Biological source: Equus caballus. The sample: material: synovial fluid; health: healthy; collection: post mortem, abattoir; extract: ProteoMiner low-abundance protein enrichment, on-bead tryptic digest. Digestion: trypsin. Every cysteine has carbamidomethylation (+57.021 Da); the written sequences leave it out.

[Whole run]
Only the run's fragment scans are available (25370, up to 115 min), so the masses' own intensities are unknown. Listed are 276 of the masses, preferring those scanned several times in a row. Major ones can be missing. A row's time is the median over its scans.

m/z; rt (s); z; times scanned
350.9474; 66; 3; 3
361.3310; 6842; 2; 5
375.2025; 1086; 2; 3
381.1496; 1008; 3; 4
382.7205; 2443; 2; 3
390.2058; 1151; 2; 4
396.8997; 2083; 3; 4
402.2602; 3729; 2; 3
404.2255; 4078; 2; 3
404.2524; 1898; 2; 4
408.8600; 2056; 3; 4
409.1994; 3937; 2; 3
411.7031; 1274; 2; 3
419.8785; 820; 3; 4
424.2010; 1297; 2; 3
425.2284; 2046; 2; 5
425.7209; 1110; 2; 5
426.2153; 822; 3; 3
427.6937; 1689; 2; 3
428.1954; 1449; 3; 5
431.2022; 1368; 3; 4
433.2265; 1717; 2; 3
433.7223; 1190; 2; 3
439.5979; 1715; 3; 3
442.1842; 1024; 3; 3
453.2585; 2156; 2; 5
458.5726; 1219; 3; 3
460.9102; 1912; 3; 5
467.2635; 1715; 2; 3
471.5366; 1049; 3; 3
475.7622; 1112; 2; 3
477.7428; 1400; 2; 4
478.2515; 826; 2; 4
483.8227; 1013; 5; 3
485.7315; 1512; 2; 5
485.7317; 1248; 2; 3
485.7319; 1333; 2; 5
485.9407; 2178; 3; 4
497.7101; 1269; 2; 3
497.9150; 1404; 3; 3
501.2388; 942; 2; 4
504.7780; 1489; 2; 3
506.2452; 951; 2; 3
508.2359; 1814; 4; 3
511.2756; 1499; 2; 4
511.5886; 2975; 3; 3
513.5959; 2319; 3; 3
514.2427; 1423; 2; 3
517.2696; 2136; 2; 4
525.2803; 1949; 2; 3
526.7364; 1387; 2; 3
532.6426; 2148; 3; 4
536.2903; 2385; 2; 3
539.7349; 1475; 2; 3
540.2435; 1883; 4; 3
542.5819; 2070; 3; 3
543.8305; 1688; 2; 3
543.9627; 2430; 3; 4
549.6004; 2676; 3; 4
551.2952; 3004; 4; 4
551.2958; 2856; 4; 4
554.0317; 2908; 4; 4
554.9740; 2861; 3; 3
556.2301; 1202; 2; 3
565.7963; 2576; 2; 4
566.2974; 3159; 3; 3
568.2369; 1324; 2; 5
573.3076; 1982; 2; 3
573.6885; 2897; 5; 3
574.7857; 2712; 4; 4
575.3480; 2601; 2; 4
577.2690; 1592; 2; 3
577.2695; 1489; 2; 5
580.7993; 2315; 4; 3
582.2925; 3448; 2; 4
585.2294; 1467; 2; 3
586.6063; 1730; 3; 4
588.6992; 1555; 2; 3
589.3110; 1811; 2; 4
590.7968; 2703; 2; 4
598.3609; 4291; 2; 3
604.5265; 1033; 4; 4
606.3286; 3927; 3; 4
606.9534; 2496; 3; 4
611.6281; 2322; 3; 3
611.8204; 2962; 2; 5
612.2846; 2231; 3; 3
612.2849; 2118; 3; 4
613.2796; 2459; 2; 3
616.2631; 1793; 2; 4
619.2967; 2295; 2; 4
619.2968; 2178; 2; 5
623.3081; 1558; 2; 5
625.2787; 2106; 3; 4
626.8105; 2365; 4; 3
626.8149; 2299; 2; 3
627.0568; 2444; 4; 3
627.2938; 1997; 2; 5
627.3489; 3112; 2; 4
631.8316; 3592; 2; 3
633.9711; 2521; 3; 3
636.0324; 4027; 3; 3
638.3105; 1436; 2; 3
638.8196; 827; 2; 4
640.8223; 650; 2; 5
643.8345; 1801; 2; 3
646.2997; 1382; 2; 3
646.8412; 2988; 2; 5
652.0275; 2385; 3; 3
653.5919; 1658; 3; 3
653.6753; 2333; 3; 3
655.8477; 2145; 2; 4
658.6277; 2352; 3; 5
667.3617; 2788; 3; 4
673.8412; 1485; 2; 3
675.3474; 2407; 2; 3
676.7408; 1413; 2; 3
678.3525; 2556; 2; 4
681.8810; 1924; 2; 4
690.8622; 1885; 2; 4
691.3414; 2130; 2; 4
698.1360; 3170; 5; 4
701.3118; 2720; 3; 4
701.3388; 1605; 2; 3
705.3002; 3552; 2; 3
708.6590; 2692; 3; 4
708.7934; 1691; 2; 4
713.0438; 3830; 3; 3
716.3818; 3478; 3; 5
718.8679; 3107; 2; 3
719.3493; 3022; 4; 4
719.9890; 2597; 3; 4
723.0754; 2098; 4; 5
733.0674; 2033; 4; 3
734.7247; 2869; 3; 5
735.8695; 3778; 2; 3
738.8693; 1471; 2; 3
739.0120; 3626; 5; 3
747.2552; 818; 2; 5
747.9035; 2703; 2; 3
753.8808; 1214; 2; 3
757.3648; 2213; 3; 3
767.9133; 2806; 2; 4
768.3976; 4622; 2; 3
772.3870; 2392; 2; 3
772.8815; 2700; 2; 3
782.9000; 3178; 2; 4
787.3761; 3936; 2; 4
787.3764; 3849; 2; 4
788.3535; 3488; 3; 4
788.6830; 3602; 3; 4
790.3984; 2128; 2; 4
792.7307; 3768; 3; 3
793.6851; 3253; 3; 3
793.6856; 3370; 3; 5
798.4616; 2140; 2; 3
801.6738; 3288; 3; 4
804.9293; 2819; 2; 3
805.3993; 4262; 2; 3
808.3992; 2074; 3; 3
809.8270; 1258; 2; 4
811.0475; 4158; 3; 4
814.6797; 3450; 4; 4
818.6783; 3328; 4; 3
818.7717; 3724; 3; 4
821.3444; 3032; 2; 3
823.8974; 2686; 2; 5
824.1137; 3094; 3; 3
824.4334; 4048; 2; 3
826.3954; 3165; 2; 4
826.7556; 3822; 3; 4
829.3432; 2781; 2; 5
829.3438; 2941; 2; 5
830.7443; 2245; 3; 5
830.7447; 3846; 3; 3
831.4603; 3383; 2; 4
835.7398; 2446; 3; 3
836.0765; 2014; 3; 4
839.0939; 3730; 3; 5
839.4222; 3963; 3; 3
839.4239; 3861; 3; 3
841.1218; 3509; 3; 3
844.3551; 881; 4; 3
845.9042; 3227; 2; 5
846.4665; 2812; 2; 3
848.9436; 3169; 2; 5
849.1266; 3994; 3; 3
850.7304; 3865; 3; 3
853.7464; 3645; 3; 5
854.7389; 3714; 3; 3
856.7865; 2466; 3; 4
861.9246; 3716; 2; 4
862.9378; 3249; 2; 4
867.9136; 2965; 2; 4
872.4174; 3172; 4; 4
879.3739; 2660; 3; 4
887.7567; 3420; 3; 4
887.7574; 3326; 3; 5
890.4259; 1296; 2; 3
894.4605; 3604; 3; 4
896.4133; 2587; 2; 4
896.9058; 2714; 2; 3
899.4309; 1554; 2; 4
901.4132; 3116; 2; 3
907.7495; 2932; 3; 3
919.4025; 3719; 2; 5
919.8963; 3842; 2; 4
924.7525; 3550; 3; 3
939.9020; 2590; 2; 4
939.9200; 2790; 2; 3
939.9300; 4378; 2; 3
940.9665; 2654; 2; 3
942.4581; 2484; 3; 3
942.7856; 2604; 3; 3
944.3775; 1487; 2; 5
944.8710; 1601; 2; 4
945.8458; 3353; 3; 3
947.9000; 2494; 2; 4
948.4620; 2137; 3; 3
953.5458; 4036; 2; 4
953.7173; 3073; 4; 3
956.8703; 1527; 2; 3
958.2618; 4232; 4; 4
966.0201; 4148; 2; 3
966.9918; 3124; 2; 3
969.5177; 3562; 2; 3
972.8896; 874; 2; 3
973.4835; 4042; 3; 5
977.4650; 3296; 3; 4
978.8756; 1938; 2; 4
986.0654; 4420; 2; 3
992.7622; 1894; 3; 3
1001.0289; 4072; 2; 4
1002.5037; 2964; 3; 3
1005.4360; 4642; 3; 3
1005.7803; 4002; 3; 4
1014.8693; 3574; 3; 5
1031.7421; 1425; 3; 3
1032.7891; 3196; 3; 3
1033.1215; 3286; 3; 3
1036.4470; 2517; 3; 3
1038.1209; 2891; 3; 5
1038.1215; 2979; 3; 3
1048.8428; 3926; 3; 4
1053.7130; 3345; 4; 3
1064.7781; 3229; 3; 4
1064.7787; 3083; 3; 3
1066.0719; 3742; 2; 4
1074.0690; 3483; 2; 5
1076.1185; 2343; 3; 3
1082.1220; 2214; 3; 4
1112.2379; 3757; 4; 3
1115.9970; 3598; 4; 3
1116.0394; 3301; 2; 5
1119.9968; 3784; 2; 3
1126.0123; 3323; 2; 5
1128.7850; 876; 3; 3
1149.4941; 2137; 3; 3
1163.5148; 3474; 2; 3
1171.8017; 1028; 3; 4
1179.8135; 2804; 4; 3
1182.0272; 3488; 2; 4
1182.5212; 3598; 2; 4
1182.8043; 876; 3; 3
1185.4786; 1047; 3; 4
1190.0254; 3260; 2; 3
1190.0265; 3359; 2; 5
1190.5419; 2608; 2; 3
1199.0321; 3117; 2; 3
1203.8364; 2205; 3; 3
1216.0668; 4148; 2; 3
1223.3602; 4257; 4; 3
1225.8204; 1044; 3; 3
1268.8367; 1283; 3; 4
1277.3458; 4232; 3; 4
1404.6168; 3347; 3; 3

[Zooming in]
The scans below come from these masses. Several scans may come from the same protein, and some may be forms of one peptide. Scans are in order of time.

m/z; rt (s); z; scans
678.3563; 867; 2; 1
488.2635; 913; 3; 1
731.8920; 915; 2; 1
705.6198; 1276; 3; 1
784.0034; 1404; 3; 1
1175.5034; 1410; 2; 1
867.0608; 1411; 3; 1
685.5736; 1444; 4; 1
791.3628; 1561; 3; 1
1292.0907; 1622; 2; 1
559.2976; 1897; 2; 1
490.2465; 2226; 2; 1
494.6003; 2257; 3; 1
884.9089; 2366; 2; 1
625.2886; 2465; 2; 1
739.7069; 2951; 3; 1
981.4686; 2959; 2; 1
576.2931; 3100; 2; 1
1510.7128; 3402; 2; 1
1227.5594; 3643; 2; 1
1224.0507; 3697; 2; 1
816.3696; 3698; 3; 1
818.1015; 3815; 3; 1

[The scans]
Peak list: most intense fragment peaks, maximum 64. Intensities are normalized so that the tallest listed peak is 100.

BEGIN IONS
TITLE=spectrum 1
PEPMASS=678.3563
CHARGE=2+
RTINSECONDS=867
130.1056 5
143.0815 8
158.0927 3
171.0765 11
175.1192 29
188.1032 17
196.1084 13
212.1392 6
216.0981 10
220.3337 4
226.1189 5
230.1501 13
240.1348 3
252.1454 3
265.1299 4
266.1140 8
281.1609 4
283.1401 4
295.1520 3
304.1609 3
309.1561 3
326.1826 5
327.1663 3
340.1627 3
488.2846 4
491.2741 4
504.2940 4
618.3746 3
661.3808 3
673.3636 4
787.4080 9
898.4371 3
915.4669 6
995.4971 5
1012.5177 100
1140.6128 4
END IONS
Peak labels:
mz,ion
143.0815,internal-AA
158.0927,y(1)-NH3
175.1192,y(1)
188.1032,a(2)
212.1392,internal-TK-H2O
216.0981,b(2)
226.1189,internal-PQ
230.1501,internal-TK
304.1609,y(2)
326.1826,b(3)-H2O
327.1663,b(3)-NH3
340.1627,internal-PQN
488.2846,y(4)
673.3636,y(6)
787.4080,y(7)
898.4371,y(8)-NH3
915.4669,y(8)
995.4971,y(9)-NH3
1012.5177,y(9)
1140.6128,y(10)
Peptide: NTKPQNNAALER
Est. probability: 99%
From: Chloride intracellular channel protein (CLIC5, A0A3Q2I8W6)

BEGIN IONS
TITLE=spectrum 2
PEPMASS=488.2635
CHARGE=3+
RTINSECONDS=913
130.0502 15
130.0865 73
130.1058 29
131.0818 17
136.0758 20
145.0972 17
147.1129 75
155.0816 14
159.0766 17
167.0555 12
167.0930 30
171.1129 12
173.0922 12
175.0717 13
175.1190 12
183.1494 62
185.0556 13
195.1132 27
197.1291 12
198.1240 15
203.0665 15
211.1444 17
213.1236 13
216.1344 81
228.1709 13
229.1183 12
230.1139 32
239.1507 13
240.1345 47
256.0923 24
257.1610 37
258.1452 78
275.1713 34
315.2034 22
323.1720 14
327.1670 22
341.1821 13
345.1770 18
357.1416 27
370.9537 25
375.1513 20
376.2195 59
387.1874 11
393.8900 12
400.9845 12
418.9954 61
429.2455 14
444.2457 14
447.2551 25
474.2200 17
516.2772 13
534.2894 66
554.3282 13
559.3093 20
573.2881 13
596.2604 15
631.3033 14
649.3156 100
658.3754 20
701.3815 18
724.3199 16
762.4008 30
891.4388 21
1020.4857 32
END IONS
Peak labels:
mz,ion
130.0865,y(1)-NH3
131.0818,internal-SA-CO
145.0972,internal-AT-CO
147.1129,y(1)
155.0816,internal-AT-H2O
159.0766,internal-SA
173.0922,internal-AT
175.0717,internal-DS-CO
185.0556,internal-DS-H2O
198.1240,internal-SK-H2O
203.0665,internal-DS
211.1444,b(2)-NH3
216.1344,internal-SK
228.1709,b(2)
229.1183,internal-ID
230.1139,internal-TQ
257.1610,y(2)-H2O
258.1452,y(2)-NH3
275.1713,y(2)
315.2034,b(3)
327.1670,internal-SKE-H2O
345.1770,internal-SKE
375.1513,internal-DSAT
376.2195,y(3)
387.1874,internal-KEE
429.2455,y(4)-H2O
444.2457,internal-VSKE
447.2551,y(4)
474.2200,internal-SKEE
516.2772,y(5)-H2O
534.2894,y(5)
554.3282,b(5)-H2O
631.3033,y(6)-H2O
649.3156,y(6)
701.3815,b(6)
762.4008,y(7)
891.4388,y(8)
1020.4857,y(9)
Peptide: KVSKEEIDSATQK
Est. probability: 99%
From: Tryptophan--tRNA ligase, cytoplasmic (WARS1, A0A9L0R368)

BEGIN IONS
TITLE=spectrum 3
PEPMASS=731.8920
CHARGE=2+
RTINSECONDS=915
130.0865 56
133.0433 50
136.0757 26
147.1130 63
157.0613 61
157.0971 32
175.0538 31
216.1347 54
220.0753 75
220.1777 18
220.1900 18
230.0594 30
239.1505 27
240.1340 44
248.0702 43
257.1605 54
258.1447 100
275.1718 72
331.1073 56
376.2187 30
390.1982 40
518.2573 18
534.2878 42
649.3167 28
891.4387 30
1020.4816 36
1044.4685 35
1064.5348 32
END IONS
The same neutral mass as scan 2, at another charge and at about the same time. The peaks in common include that scan's y(1), y(2), y(3), y(5), y(6), y(8) and y(9).
Peak labels:
mz,ion
130.0865,y(1)-NH3
147.1130,y(1)
257.1605,y(2)-H2O
258.1447,y(2)-NH3
275.1718,y(2)
376.2187,y(3)
534.2878,y(5)
649.3167,y(6)
891.4387,y(8)
1020.4816,y(9)
Peptide: KVSKEEIDSATQK
Est. probability: 99%
From: Tryptophan--tRNA ligase, cytoplasmic (WARS1, A0A9L0R368)

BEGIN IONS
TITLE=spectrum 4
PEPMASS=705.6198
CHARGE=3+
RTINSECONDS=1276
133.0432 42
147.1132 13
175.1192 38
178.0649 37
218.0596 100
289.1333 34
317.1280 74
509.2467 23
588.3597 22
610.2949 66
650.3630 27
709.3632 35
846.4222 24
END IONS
Peak labels:
mz,ion
133.0432,a(1)
175.1192,y(1)
218.0596,b(2)
289.1333,a(3)
317.1280,b(3)
509.2467,y(4)
610.2949,y(5)
709.3632,y(6)
846.4222,y(7)
Peptide: CGVCQGDGSSCTHVTGNYR
Est. probability: 90%
From: ADAMTS like 2 (ADAMTSL2, F6TEW7)

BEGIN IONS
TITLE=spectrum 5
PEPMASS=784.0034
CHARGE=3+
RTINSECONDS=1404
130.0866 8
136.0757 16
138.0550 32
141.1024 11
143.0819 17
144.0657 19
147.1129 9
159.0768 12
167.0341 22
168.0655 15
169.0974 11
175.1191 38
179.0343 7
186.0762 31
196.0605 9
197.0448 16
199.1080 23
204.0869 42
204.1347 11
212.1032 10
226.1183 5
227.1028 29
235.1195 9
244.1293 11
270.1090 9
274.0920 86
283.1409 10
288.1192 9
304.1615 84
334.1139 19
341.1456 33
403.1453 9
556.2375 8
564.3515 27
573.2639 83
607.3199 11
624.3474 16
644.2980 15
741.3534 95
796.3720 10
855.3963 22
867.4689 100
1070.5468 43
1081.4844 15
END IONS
Peak labels:
mz,ion
136.0757,imm. Y
143.0819,b(2)
175.1191,y(1)
226.1183,b(3)-H2O
244.1293,b(3)
270.1090,internal-PGD
283.1409,b(4)-H2O
288.1192,internal-TGE
304.1615,y(2)
341.1456,internal-PEN
403.1453,internal-TGED
556.2375,y(5)-NH3
573.2639,y(5)
644.2980,y(6)
741.3534,y(7)
855.3963,y(8)
1081.4844,y(10)
Peptide: AATGEDYKADCSPENPAPGDER
Est. probability: 90%
From: Tryptophan--tRNA ligase, cytoplasmic (WARS1, A0A9L0R368)

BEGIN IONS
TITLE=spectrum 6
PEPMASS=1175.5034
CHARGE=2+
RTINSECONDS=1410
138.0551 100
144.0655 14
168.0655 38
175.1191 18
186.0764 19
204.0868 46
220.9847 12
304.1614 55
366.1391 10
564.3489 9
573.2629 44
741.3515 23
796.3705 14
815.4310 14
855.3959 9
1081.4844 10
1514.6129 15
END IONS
The same neutral mass as scan 5, at another charge and at about the same time. Shared peaks include that scan's y(1), y(2), y(5), y(7), y(8) and y(10).
Peak labels:
mz,ion
175.1191,y(1)
304.1614,y(2)
573.2629,y(5)
741.3515,y(7)
855.3959,y(8)
1081.4844,y(10)
1514.6129,y(14)
Peptide: AATGEDYKADCSPENPAPGDER
Est. probability: 90%
From: Tryptophan--tRNA ligase, cytoplasmic (WARS1, A0A9L0R368)

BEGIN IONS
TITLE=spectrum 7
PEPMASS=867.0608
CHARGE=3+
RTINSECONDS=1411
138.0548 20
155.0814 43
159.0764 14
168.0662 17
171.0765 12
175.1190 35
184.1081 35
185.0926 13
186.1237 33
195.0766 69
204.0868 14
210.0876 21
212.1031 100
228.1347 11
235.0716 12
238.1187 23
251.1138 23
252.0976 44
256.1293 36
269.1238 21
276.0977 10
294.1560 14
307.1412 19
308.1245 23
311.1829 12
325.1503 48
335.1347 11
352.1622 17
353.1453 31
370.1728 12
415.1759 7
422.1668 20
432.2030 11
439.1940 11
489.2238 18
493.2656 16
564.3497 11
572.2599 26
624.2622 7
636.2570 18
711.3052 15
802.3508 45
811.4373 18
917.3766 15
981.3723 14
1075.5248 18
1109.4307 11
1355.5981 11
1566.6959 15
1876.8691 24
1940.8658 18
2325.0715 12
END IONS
Peak labels:
mz,ion
155.0814,internal-PG
159.0764,internal-GT
175.1190,y(1)
184.1081,a(2)
195.0766,b(2)-NH3
212.1031,b(2)
228.1347,internal-VQ
238.1187,internal-PGT-H2O
251.1138,b(3)-H2O
252.0976,b(3)-NH3
256.1293,internal-PGT
269.1238,b(3)
311.1829,internal-PGR
352.1622,b(4)-H2O
353.1453,b(4)-NH3
370.1728,b(4)
415.1759,y(3)-NH3
432.2030,y(3)
439.1940,b(5)-H2O
489.2238,y(4)
572.2599,y(5)-CH4SO
624.2622,y(11)-H2O^2
636.2570,y(5)
802.3508,y(7)-CH4SO
917.3766,y(8)-CH4SO
981.3723,y(8)
1109.4307,y(9)
1355.5981,y(13)-CH4SO
1566.6959,y(15)-CH4SO
1876.8691,y(18)-CH4SO
1940.8658,y(18)
Peptide: NPGTSTTPGRPNPGGVQDTEM[+15.9949]GPCR
Est. probability: 90%
From: Insulin-like growth factor-binding protein 6 (IGFBP6, A0A9L0RQ35)

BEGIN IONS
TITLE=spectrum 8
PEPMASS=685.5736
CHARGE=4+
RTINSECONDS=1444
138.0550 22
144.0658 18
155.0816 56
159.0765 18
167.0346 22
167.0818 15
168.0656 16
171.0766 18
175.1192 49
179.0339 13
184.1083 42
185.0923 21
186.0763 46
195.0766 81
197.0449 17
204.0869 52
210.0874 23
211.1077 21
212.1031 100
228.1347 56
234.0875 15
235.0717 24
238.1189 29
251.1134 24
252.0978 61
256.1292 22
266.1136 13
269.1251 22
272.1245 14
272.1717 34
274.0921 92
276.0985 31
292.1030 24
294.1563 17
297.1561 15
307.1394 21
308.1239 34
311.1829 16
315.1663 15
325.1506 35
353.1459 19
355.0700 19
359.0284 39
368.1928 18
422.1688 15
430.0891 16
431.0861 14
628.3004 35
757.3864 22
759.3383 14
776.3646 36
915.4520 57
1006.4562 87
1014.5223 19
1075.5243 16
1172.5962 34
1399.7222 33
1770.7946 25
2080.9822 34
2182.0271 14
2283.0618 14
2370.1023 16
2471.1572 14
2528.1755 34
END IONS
Against scan 7, this peptide measures about 140.10 Da heavier. Recurring here: that scan's b(2), b(3) and y(1). Moved by the same mass: that scan's y(5) to 776.3646 (y(6) here), y(18) to 2080.9822 (y(19) here).
Peak labels:
mz,ion
175.1192,y(1)
184.1083,a(2)
195.0766,b(2)-NH3
212.1031,b(2)
238.1189,internal-PGT-H2O
251.1134,b(3)-H2O
252.0978,b(3)-NH3
256.1292,internal-PGT
269.1251,b(3)
311.1829,internal-PGR
353.1459,b(4)-NH3
628.3004,y(5)-NH3
759.3383,y(6)-NH3
776.3646,y(6)
1006.4562,y(8)
1770.7946,y(16)
2080.9822,y(19)
2182.0271,y(20)
2283.0618,y(21)
2370.1023,y(22)
2471.1572,y(23)
2528.1755,y(24)
Peptide: NPGTSTTPGRPNPGGVQDTEMGPCRR
Est. probability: 90%
From: Insulin-like growth factor-binding protein 6 (IGFBP6, A0A9L0RQ35)

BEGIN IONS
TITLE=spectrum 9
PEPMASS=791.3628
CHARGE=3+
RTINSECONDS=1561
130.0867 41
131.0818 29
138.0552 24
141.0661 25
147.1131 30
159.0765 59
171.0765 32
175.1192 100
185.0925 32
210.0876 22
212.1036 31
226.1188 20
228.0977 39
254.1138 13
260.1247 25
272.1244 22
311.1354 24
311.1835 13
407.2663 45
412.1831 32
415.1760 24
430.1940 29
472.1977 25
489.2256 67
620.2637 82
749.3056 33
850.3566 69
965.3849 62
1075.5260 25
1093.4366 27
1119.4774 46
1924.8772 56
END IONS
Peak labels:
mz,ion
131.0818,a(2)
141.0661,b(2)-H2O
159.0765,b(2)
175.1192,y(1)
212.1036,internal-PN
228.0977,b(3)-H2O
311.1835,internal-PGR
415.1760,y(3)-NH3
430.1940,b(5)-H2O
472.1977,y(4)-NH3
489.2256,y(4)
620.2637,y(5)
749.3056,y(6)
850.3566,y(7)
965.3849,y(8)
1093.4366,y(9)
1924.8772,y(18)
Peptide: GTSTTPGRPNPGGVQDTEMGPCR
Est. probability: 90%
From: Insulin-like growth factor-binding protein 6 (IGFBP6, A0A9L0RQ35)

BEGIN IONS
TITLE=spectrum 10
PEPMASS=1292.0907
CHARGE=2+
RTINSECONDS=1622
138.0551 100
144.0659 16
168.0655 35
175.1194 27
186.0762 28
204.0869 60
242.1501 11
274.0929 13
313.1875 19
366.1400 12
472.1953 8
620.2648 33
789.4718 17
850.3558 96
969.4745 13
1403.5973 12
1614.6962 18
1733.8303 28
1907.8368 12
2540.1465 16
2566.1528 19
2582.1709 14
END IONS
Relative to scan 8, the neutral mass is about 156.10 Da lighter. Shared peaks include scan 8's y(1). Shifted by that mass: scan 8's y(6) to 620.2648 (y(5) here), y(8) to 850.3558 (y(7) here), y(16) to 1614.6962 (y(15) here).
Peak labels:
mz,ion
175.1194,y(1)
472.1953,y(4)-NH3
620.2648,y(5)
850.3558,y(7)
969.4745,b(10)
1403.5973,y(13)
1614.6962,y(15)
1733.8303,b(18)
1907.8368,y(18)-NH3
Peptide: NPGTSTTPGRPNPGGVQDTEMGPCR
Est. probability: 60%
From: Insulin-like growth factor-binding protein 6 (IGFBP6, A0A9L0RQ35), if the peptide is right

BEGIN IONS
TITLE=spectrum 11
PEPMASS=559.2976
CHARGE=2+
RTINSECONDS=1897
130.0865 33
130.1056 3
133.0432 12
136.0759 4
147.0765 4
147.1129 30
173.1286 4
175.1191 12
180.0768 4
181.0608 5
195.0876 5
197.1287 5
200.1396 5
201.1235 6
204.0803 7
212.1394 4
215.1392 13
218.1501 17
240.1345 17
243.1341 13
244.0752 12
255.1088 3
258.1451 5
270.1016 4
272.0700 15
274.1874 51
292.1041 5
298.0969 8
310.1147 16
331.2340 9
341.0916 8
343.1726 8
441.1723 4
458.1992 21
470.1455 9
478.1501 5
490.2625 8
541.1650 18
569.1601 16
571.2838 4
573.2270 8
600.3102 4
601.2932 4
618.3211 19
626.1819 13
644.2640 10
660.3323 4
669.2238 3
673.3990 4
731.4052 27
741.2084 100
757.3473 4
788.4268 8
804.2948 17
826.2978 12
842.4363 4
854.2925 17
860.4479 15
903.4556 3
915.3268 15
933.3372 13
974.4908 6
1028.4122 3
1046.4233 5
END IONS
Peak labels:
mz,ion
175.1191,y(1)
240.1345,b(3)-H2O
258.1451,b(3)
274.1874,y(2)
490.2625,y(4)
600.3102,y(5)-H2O
601.2932,y(5)-NH3
618.3211,y(5)
731.4052,y(6)
842.4363,y(7)-H2O
860.4479,y(7)
Peptide: GSLELQTDVR
Est. probability: 99%
From: BPI fold containing family A member 2 (BPIFA2, F7DU87)

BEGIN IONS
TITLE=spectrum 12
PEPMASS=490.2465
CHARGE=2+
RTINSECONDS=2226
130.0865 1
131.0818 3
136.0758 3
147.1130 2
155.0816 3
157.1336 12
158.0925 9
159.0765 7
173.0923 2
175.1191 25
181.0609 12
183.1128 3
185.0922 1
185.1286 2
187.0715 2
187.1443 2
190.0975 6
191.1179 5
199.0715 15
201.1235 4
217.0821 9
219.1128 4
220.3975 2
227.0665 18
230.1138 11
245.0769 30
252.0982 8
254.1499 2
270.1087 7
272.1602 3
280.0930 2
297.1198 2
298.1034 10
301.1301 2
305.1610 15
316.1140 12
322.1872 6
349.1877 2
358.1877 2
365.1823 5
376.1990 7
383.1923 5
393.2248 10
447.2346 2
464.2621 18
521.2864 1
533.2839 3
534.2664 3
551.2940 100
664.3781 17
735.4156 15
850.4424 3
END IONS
Peak labels:
mz,ion
131.0818,internal-SA-CO
157.1336,internal-AI-CO
158.0925,y(1)-NH3
159.0765,internal-SA
175.1191,y(1)
183.1128,internal-IS-H2O
185.1286,internal-AI
187.0715,internal-DA
191.1179,internal-AF-CO
201.1235,internal-IS
217.0821,a(2)
219.1128,internal-AF
227.0665,b(2)-H2O
230.1138,internal-SAA
245.0769,b(2)
254.1499,internal-AIS-H2O
272.1602,internal-AIS
298.1034,b(3)-H2O
305.1610,y(2)-NH3
316.1140,b(3)
322.1872,y(2)
376.1990,y(3)-NH3
393.2248,y(3)
447.2346,y(4)-NH3
464.2621,y(4)
533.2839,y(5)-H2O
534.2664,y(5)-NH3
551.2940,y(5)
664.3781,y(6)
735.4156,y(7)
850.4424,y(8)
Peptide: EDAISAAFR
Est. probability: 99%
From: Lumican (LUM, A0A9L0T021)

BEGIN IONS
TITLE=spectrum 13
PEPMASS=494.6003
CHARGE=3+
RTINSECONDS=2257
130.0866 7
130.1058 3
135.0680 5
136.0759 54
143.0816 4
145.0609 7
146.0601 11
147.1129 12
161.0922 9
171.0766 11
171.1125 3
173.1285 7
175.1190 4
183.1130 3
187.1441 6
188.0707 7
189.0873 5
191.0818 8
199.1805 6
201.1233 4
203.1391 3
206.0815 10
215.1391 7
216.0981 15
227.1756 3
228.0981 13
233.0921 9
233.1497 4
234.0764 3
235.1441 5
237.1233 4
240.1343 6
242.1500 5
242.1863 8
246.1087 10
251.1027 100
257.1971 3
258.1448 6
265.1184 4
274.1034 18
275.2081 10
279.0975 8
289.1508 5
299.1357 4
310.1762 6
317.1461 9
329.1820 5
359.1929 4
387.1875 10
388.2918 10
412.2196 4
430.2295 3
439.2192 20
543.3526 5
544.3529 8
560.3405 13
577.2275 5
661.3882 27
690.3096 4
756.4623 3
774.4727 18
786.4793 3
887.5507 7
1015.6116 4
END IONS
Peak labels:
mz,ion
130.0866,y(1)-NH3
136.0759,imm. Y
145.0609,internal-SG
147.1129,y(1)
161.0922,internal-TS-CO
171.0766,internal-TS-H2O
187.1441,internal-LT-CO
189.0873,internal-TS
199.1805,internal-LL-CO
215.1391,internal-LT
216.0981,internal-SGA
227.1756,internal-LL
228.0981,internal-TSG-H2O
237.1233,internal-YT-CO
242.1500,internal-GAL
242.1863,internal-LK
246.1087,internal-TSG
251.1027,a(2)
257.1971,y(2)-H2O
265.1184,internal-YT
274.1034,internal-TGD
275.2081,y(2)
279.0975,b(2)
317.1461,internal-TSGA
329.1820,internal-SGAL
387.1875,internal-LTGD
388.2918,y(3)
560.3405,y(5)
577.2275,b(6)-H2O
661.3882,y(6)
690.3096,b(7)-H2O
756.4623,y(7)-H2O
774.4727,y(7)
887.5507,y(8)
1015.6116,y(10)
Peptide: DYTSGALLTGDLKK
Est. probability: 99%
From: Tryptophan--tRNA ligase, cytoplasmic (WARS1, A0A9L0R368)

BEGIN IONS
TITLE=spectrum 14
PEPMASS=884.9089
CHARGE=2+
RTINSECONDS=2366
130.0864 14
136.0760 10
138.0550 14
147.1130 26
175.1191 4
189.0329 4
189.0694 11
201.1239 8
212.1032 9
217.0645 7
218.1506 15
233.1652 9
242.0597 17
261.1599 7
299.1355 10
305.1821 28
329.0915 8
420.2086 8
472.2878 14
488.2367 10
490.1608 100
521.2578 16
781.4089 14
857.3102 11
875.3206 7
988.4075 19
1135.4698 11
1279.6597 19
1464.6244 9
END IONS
Peak labels:
mz,ion
130.0864,y(1)-NH3
147.1130,y(1)
201.1239,y(2)-NH3
212.1032,internal-PN
217.0645,b(2)-H2O
218.1506,y(2)
233.1652,internal-IF-CO
261.1599,internal-IF
299.1355,internal-PNS
305.1821,y(3)
420.2086,y(4)
490.1608,b(5)
521.2578,y(5)
781.4089,y(7)
857.3102,b(9)-H2O
875.3206,b(9)
988.4075,b(10)
1135.4698,b(11)
1279.6597,y(12)
1464.6244,b(14)
Peptide: M[+15.9949]SASD[-18.0106]PNSSIFLTDSAK
Est. probability: 35%
Runners-up: M[+15.9949]S[-18.0106]ASDPNSSIFLTDSAK (confidence 35%); M[+15.9949]SAS[-18.0106]DPNSSIFLTDSAK (confidence 15%)
Same sequence; the site is what is uncertain.
From: Tryptophan--tRNA ligase, cytoplasmic (WARS1, A0A9L0R368)

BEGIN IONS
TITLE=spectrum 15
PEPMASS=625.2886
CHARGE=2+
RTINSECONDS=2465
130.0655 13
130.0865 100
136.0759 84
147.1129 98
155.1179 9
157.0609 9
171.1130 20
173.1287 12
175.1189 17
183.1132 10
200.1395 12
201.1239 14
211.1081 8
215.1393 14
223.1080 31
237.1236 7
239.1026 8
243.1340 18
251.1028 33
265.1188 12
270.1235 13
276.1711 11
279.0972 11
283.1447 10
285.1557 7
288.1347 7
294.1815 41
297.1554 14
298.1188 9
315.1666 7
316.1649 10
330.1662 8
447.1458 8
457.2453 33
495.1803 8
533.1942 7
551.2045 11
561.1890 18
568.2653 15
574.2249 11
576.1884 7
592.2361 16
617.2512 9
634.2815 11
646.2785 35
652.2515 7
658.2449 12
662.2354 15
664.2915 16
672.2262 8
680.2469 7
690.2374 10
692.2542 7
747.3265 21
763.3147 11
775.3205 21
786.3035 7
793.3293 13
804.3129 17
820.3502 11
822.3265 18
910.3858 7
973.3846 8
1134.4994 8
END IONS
Peak labels:
mz,ion
130.0865,y(1)-NH3
136.0759,imm. Y
147.1129,y(1)
173.1287,a(2)
183.1132,b(2)-H2O
201.1239,b(2)
276.1711,y(2)-H2O
294.1815,y(2)
297.1554,b(3)-H2O
315.1666,b(3)
457.2453,y(3)
646.2785,b(6)-H2O
664.2915,b(6)
775.3205,b(7)-H2O
793.3293,b(7)
804.3129,y(6)-H2O
822.3265,y(6)
Peptide: ISNIPDEYFK and an aluminium ion in place of three protons (+23.958 Da), position not fixed by the fragments
Est. probability: 90%
From: Lumican (LUM, A0A9L0T021)

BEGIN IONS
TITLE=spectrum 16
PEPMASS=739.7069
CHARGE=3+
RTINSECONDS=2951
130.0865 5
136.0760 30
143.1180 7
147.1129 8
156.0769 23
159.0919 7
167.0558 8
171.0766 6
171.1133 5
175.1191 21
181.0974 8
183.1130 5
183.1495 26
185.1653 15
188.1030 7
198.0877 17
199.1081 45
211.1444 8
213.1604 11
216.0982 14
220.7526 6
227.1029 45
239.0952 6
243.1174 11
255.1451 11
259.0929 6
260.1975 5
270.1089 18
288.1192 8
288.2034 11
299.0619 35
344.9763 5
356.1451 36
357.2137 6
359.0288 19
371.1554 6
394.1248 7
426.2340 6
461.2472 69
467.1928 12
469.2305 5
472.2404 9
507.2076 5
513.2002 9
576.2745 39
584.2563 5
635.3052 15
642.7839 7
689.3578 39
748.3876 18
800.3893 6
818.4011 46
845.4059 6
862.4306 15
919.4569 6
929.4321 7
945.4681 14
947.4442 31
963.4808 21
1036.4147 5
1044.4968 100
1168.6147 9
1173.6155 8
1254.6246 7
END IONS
Peak labels:
mz,ion
136.0760,imm. Y
171.1133,internal-TP-CO
175.1191,y(1)
181.0974,internal-TP-H2O
183.1495,internal-PL-CO
188.1030,internal-NT-CO
198.0877,internal-NT-H2O
199.1081,internal-TP
211.1444,internal-PL
216.0982,internal-NT
227.1029,internal-PE
259.0929,internal-EE
356.1451,internal-PEE
357.2137,b(3)
394.1248,internal-DDY
426.2340,internal-LNTP
461.2472,y(4)
469.2305,internal-LPEE
472.2404,b(4)
507.2076,internal-LDDY
576.2745,y(5)
584.2563,internal-PEEID
635.3052,b(5)
689.3578,y(6)
748.3876,b(6)
800.3893,y(7)-H2O
818.4011,y(7)
845.4059,b(7)-NH3
862.4306,b(7)
929.4321,y(8)-H2O
945.4681,b(8)-H2O
947.4442,y(8)
963.4808,b(8)
1044.4968,y(9)
1173.6155,b(10)
1254.6246,y(11)
Peptide: KLDDYLNTPLPEEIDANTR
Est. probability: 99%
From: Chloride intracellular channel protein (CLIC5, A0A3Q2I8W6)

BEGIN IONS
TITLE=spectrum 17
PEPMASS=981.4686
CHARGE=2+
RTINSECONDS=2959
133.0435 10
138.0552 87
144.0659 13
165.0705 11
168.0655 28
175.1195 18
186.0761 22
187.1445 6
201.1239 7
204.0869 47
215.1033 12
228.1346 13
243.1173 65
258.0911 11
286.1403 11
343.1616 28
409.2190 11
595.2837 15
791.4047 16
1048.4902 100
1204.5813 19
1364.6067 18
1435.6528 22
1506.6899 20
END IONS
Peak labels:
mz,ion
133.0435,imm. C(cam)
175.1195,y(1)
215.1033,internal-VD
228.1346,b(3)
258.0911,internal-PC
286.1403,internal-AVD
343.1616,b(4)
409.2190,y(3)
595.2837,y(5)
791.4047,y(7)
1048.4902,y(9)
1204.5813,y(11)
1364.6067,y(12)
1435.6528,y(13)
1506.6899,y(14)
Peptide: GAVDIAACGVPCPVGEFSR
Est. probability: 99%
From: Sushi, von Willebrand factor type A, EGF and pentraxin domain-containing protein 1 (SVEP1, F6Z058)

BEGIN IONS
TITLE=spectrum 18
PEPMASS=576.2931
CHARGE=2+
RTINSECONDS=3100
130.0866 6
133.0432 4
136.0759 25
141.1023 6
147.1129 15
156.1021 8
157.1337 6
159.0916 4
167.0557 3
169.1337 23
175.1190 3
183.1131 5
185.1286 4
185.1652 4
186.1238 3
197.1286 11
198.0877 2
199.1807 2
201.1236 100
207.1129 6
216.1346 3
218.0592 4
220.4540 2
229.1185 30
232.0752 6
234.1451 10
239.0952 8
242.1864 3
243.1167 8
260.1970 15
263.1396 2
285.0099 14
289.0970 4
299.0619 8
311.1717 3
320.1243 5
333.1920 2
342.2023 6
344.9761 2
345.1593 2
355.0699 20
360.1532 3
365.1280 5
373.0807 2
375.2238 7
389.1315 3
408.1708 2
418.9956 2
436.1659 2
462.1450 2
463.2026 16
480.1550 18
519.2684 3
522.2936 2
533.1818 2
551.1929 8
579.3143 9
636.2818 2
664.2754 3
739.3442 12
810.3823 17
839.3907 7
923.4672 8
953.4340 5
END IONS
Peak labels:
mz,ion
130.0866,y(1)-NH3
133.0432,imm. C(cam)
147.1129,y(1)
157.1337,internal-IA-CO
185.1286,internal-IA
201.1236,a(2)
218.0592,internal-CG
229.1185,b(2)
232.0752,internal-AC
242.1864,y(2)-H2O
260.1970,y(2)
289.0970,internal-ACG
320.1243,internal-GFD
342.2023,b(3)
345.1593,internal-IAC
365.1280,internal-CGF
375.2238,y(3)
436.1659,internal-ACGF
480.1550,internal-CGFD
522.2936,y(4)
579.3143,y(5)
739.3442,y(6)
810.3823,y(7)
923.4672,y(8)
Peptide: DIIACGFDIK
Est. probability: 99%
From: Tryptophan--tRNA ligase, cytoplasmic (WARS1, A0A9L0R368)

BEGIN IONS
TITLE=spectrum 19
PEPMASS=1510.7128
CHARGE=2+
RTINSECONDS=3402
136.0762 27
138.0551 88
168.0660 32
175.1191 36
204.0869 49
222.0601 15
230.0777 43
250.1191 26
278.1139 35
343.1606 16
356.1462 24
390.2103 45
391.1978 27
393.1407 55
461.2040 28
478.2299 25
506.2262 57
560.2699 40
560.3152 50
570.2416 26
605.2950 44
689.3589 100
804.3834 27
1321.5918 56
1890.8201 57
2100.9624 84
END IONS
Peak labels:
mz,ion
136.0762,imm. Y
175.1191,y(1)
230.0777,internal-DN
250.1191,internal-NY-CO
278.1139,internal-NY
343.1606,internal-LDN
356.1462,internal-PEE
390.2103,y(3)
391.1978,internal-NYL
393.1407,internal-DNY
506.2262,internal-LDNY
560.3152,y(5)
570.2416,internal-PEEVD
605.2950,b(5)
689.3589,y(6)
804.3834,y(7)
1321.5918,y(12)
1890.8201,y(17)
2100.9624,y(19)
Peptide: VLDNYLTTPLPEEVDETSAEDEGISQR
Est. probability: 90%
From: Chloride intracellular channel protein 1 (CLIC1, F6ZHQ5)

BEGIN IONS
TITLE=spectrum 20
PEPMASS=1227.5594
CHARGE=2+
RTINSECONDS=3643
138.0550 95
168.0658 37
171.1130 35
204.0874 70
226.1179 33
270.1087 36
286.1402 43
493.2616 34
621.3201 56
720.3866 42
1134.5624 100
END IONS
Peak labels:
mz,ion
171.1130,b(2)
286.1402,b(3)
493.2616,y(5)
621.3201,y(6)
720.3866,y(7)
1134.5624,y(10)
Peptide: GLDATEAGEDFVDPWMVQTSSAK
Est. probability: 90%
From: Tryptophan--tRNA ligase, cytoplasmic (WARS1, A0A9L0R368)

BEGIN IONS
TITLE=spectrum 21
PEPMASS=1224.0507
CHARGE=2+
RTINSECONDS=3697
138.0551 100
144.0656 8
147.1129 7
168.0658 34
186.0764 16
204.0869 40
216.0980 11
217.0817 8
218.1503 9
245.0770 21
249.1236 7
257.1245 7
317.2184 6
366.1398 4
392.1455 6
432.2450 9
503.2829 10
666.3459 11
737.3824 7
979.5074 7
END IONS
Peak labels:
mz,ion
147.1129,y(1)
217.0817,a(2)
218.1503,y(2)
245.0770,b(2)
317.2184,y(3)
392.1455,b(3)
432.2450,y(4)
503.2829,y(5)
666.3459,y(6)
737.3824,y(7)
979.5074,y(9)
Peptide: DEFTNTCAADTEIELAYADVAK
Est. probability: 90%
From: Chloride intracellular channel protein (CLIC5, A0A3Q2I8W6)

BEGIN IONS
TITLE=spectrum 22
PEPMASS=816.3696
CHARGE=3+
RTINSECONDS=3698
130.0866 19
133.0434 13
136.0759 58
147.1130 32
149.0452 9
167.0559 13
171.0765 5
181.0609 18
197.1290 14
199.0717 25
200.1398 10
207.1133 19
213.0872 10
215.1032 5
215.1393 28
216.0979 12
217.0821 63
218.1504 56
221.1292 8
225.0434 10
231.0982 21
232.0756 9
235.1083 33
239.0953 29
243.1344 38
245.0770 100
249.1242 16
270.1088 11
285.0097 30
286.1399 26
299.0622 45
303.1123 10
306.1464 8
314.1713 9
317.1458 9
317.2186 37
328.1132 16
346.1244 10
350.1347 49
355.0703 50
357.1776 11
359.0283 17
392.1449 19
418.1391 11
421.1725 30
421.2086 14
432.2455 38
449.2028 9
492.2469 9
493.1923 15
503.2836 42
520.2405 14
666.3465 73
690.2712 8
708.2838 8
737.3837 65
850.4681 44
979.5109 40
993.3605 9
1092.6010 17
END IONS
The same neutral mass as scan 21, in a different charge state and at about the same time. Recurring here: scan 21's y(1), y(2), y(3), y(4), y(5), y(6), y(7) and y(9).
Peak labels:
mz,ion
130.0866,y(1)-NH3
133.0434,imm. C(cam)
136.0759,imm. Y
147.1130,y(1)
200.1398,y(2)-H2O
207.1133,internal-AY-CO
213.0872,internal-TE-H2O
215.1032,internal-DV
215.1393,internal-EI-CO
216.0979,internal-TN
217.0821,a(2)
218.1504,y(2)
221.1292,internal-FT-CO
231.0982,internal-TE
232.0756,internal-CA
235.1083,internal-AY
243.1344,internal-EI
245.0770,b(2)
249.1242,internal-FT
286.1399,internal-ADV
303.1123,internal-CAA
306.1464,internal-AYA
314.1713,internal-ELA
317.1458,internal-TNT
317.2186,y(3)
328.1132,internal-DTE-H2O
346.1244,internal-DTE
350.1347,internal-YAD
357.1776,internal-ADVA
392.1449,b(3)
418.1391,internal-CAAD
421.1725,internal-AYAD
432.2455,y(4)
449.2028,internal-YADV
493.1923,b(4)
503.2836,y(5)
666.3465,y(6)
690.2712,b(6)-H2O
708.2838,b(6)
737.3837,y(7)
850.4681,y(8)
979.5109,y(9)
993.3605,b(9)-NH3
1092.6010,y(10)
Peptide: DEFTNTCAADTEIELAYADVAK
Est. probability: 99%
From: Chloride intracellular channel protein (CLIC5, A0A3Q2I8W6)

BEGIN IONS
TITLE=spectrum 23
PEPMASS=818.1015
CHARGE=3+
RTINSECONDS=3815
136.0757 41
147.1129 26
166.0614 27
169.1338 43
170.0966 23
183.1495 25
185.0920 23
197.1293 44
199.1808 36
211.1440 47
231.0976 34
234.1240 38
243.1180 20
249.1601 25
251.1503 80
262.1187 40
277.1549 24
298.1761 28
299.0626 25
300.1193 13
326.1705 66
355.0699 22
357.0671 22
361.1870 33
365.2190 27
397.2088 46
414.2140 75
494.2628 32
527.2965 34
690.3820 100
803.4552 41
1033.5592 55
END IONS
Peak labels:
mz,ion
136.0757,imm. Y
147.1129,y(1)
169.1338,internal-PV-CO
183.1495,internal-LP-CO
197.1293,internal-PV
211.1440,internal-LP
231.0976,internal-TE
234.1240,internal-NF-CO
251.1503,b(2)
262.1187,internal-NF
277.1549,y(2)-NH3
326.1705,internal-PVE
365.2190,y(3)
397.2088,internal-PVEA
414.2140,b(3)
494.2628,y(4)
527.2965,b(4)
690.3820,y(6)
1033.5592,y(9)
Peptide: IHYLYLQNNFITELPVEAFK
Est. probability: 90%
From: Proline and arginine rich end leucine rich repeat protein (PRELP, A0A5F5PMQ1)

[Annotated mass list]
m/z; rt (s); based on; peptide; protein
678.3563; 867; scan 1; NTKPQNNAALER; CLIC5
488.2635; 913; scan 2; KVSKEEIDSATQK; WARS1
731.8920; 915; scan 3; KVSKEEIDSATQK; WARS1
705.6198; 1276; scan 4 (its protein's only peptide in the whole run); CGVCQGDGSSCTHVTGNYR; ADAMTSL2 (rests on one peptide)
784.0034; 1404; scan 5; AATGEDYKADCSPENPAPGDER; WARS1
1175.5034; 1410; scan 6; AATGEDYKADCSPENPAPGDER; WARS1
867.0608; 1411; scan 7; NPGTSTTPGRPNPGGVQDTEM[+15.9949]GPCR; IGFBP6
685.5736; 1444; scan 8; NPGTSTTPGRPNPGGVQDTEMGPCRR; IGFBP6
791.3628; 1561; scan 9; GTSTTPGRPNPGGVQDTEMGPCR; IGFBP6
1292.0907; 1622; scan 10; NPGTSTTPGRPNPGGVQDTEMGPCR (uncertain); IGFBP6, if the peptide is right
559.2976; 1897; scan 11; GSLELQTDVR; BPIFA2
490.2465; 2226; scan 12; EDAISAAFR; LUM
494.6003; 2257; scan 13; DYTSGALLTGDLKK; WARS1
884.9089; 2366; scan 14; M[+15.9949]SASD[-18.0106]PNSSIFLTDSAK (site uncertain); WARS1
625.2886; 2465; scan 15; ISNIPDEYFK with an aluminium ion in place of three protons (+23.958 Da) (unlocalised); LUM
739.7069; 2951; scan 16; KLDDYLNTPLPEEIDANTR; CLIC5
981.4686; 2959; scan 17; GAVDIAACGVPCPVGEFSR; SVEP1
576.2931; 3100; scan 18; DIIACGFDIK; WARS1
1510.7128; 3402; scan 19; VLDNYLTTPLPEEVDETSAEDEGISQR; CLIC1
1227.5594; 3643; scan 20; GLDATEAGEDFVDPWMVQTSSAK; WARS1
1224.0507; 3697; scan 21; DEFTNTCAADTEIELAYADVAK; CLIC5
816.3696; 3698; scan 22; DEFTNTCAADTEIELAYADVAK; CLIC5
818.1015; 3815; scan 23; IHYLYLQNNFITELPVEAFK; PRELP

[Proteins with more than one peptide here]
- Scans 1, 16, 21 and 22: 3 peptides of Chloride intracellular channel protein (CLIC5, A0A3Q2I8W6). These scans cover residues 128-139, 147-165 and 226-247 of its 252 residues.
- Scans 2, 3, 5, 6, 13, 14, 18 and 20: 6 peptides of Tryptophan--tRNA ligase, cytoplasmic (WARS1, A0A9L0R368). These scans cover residues 25-37, 47-91, 216-225, 345-361 and 414-427 of its 466 residues.
- Scans 7, 8 and 9: 3 peptides of Insulin-like growth factor-binding protein 6 (IGFBP6, A0A9L0RQ35). These scans cover residues 167-192 of its 267 residues. Scan 10 may belong here too.
- Scans 12 and 15: 2 peptides of Lumican (LUM, A0A9L0T021). These scans cover residues 189-197 and 233-242 of its 354 residues.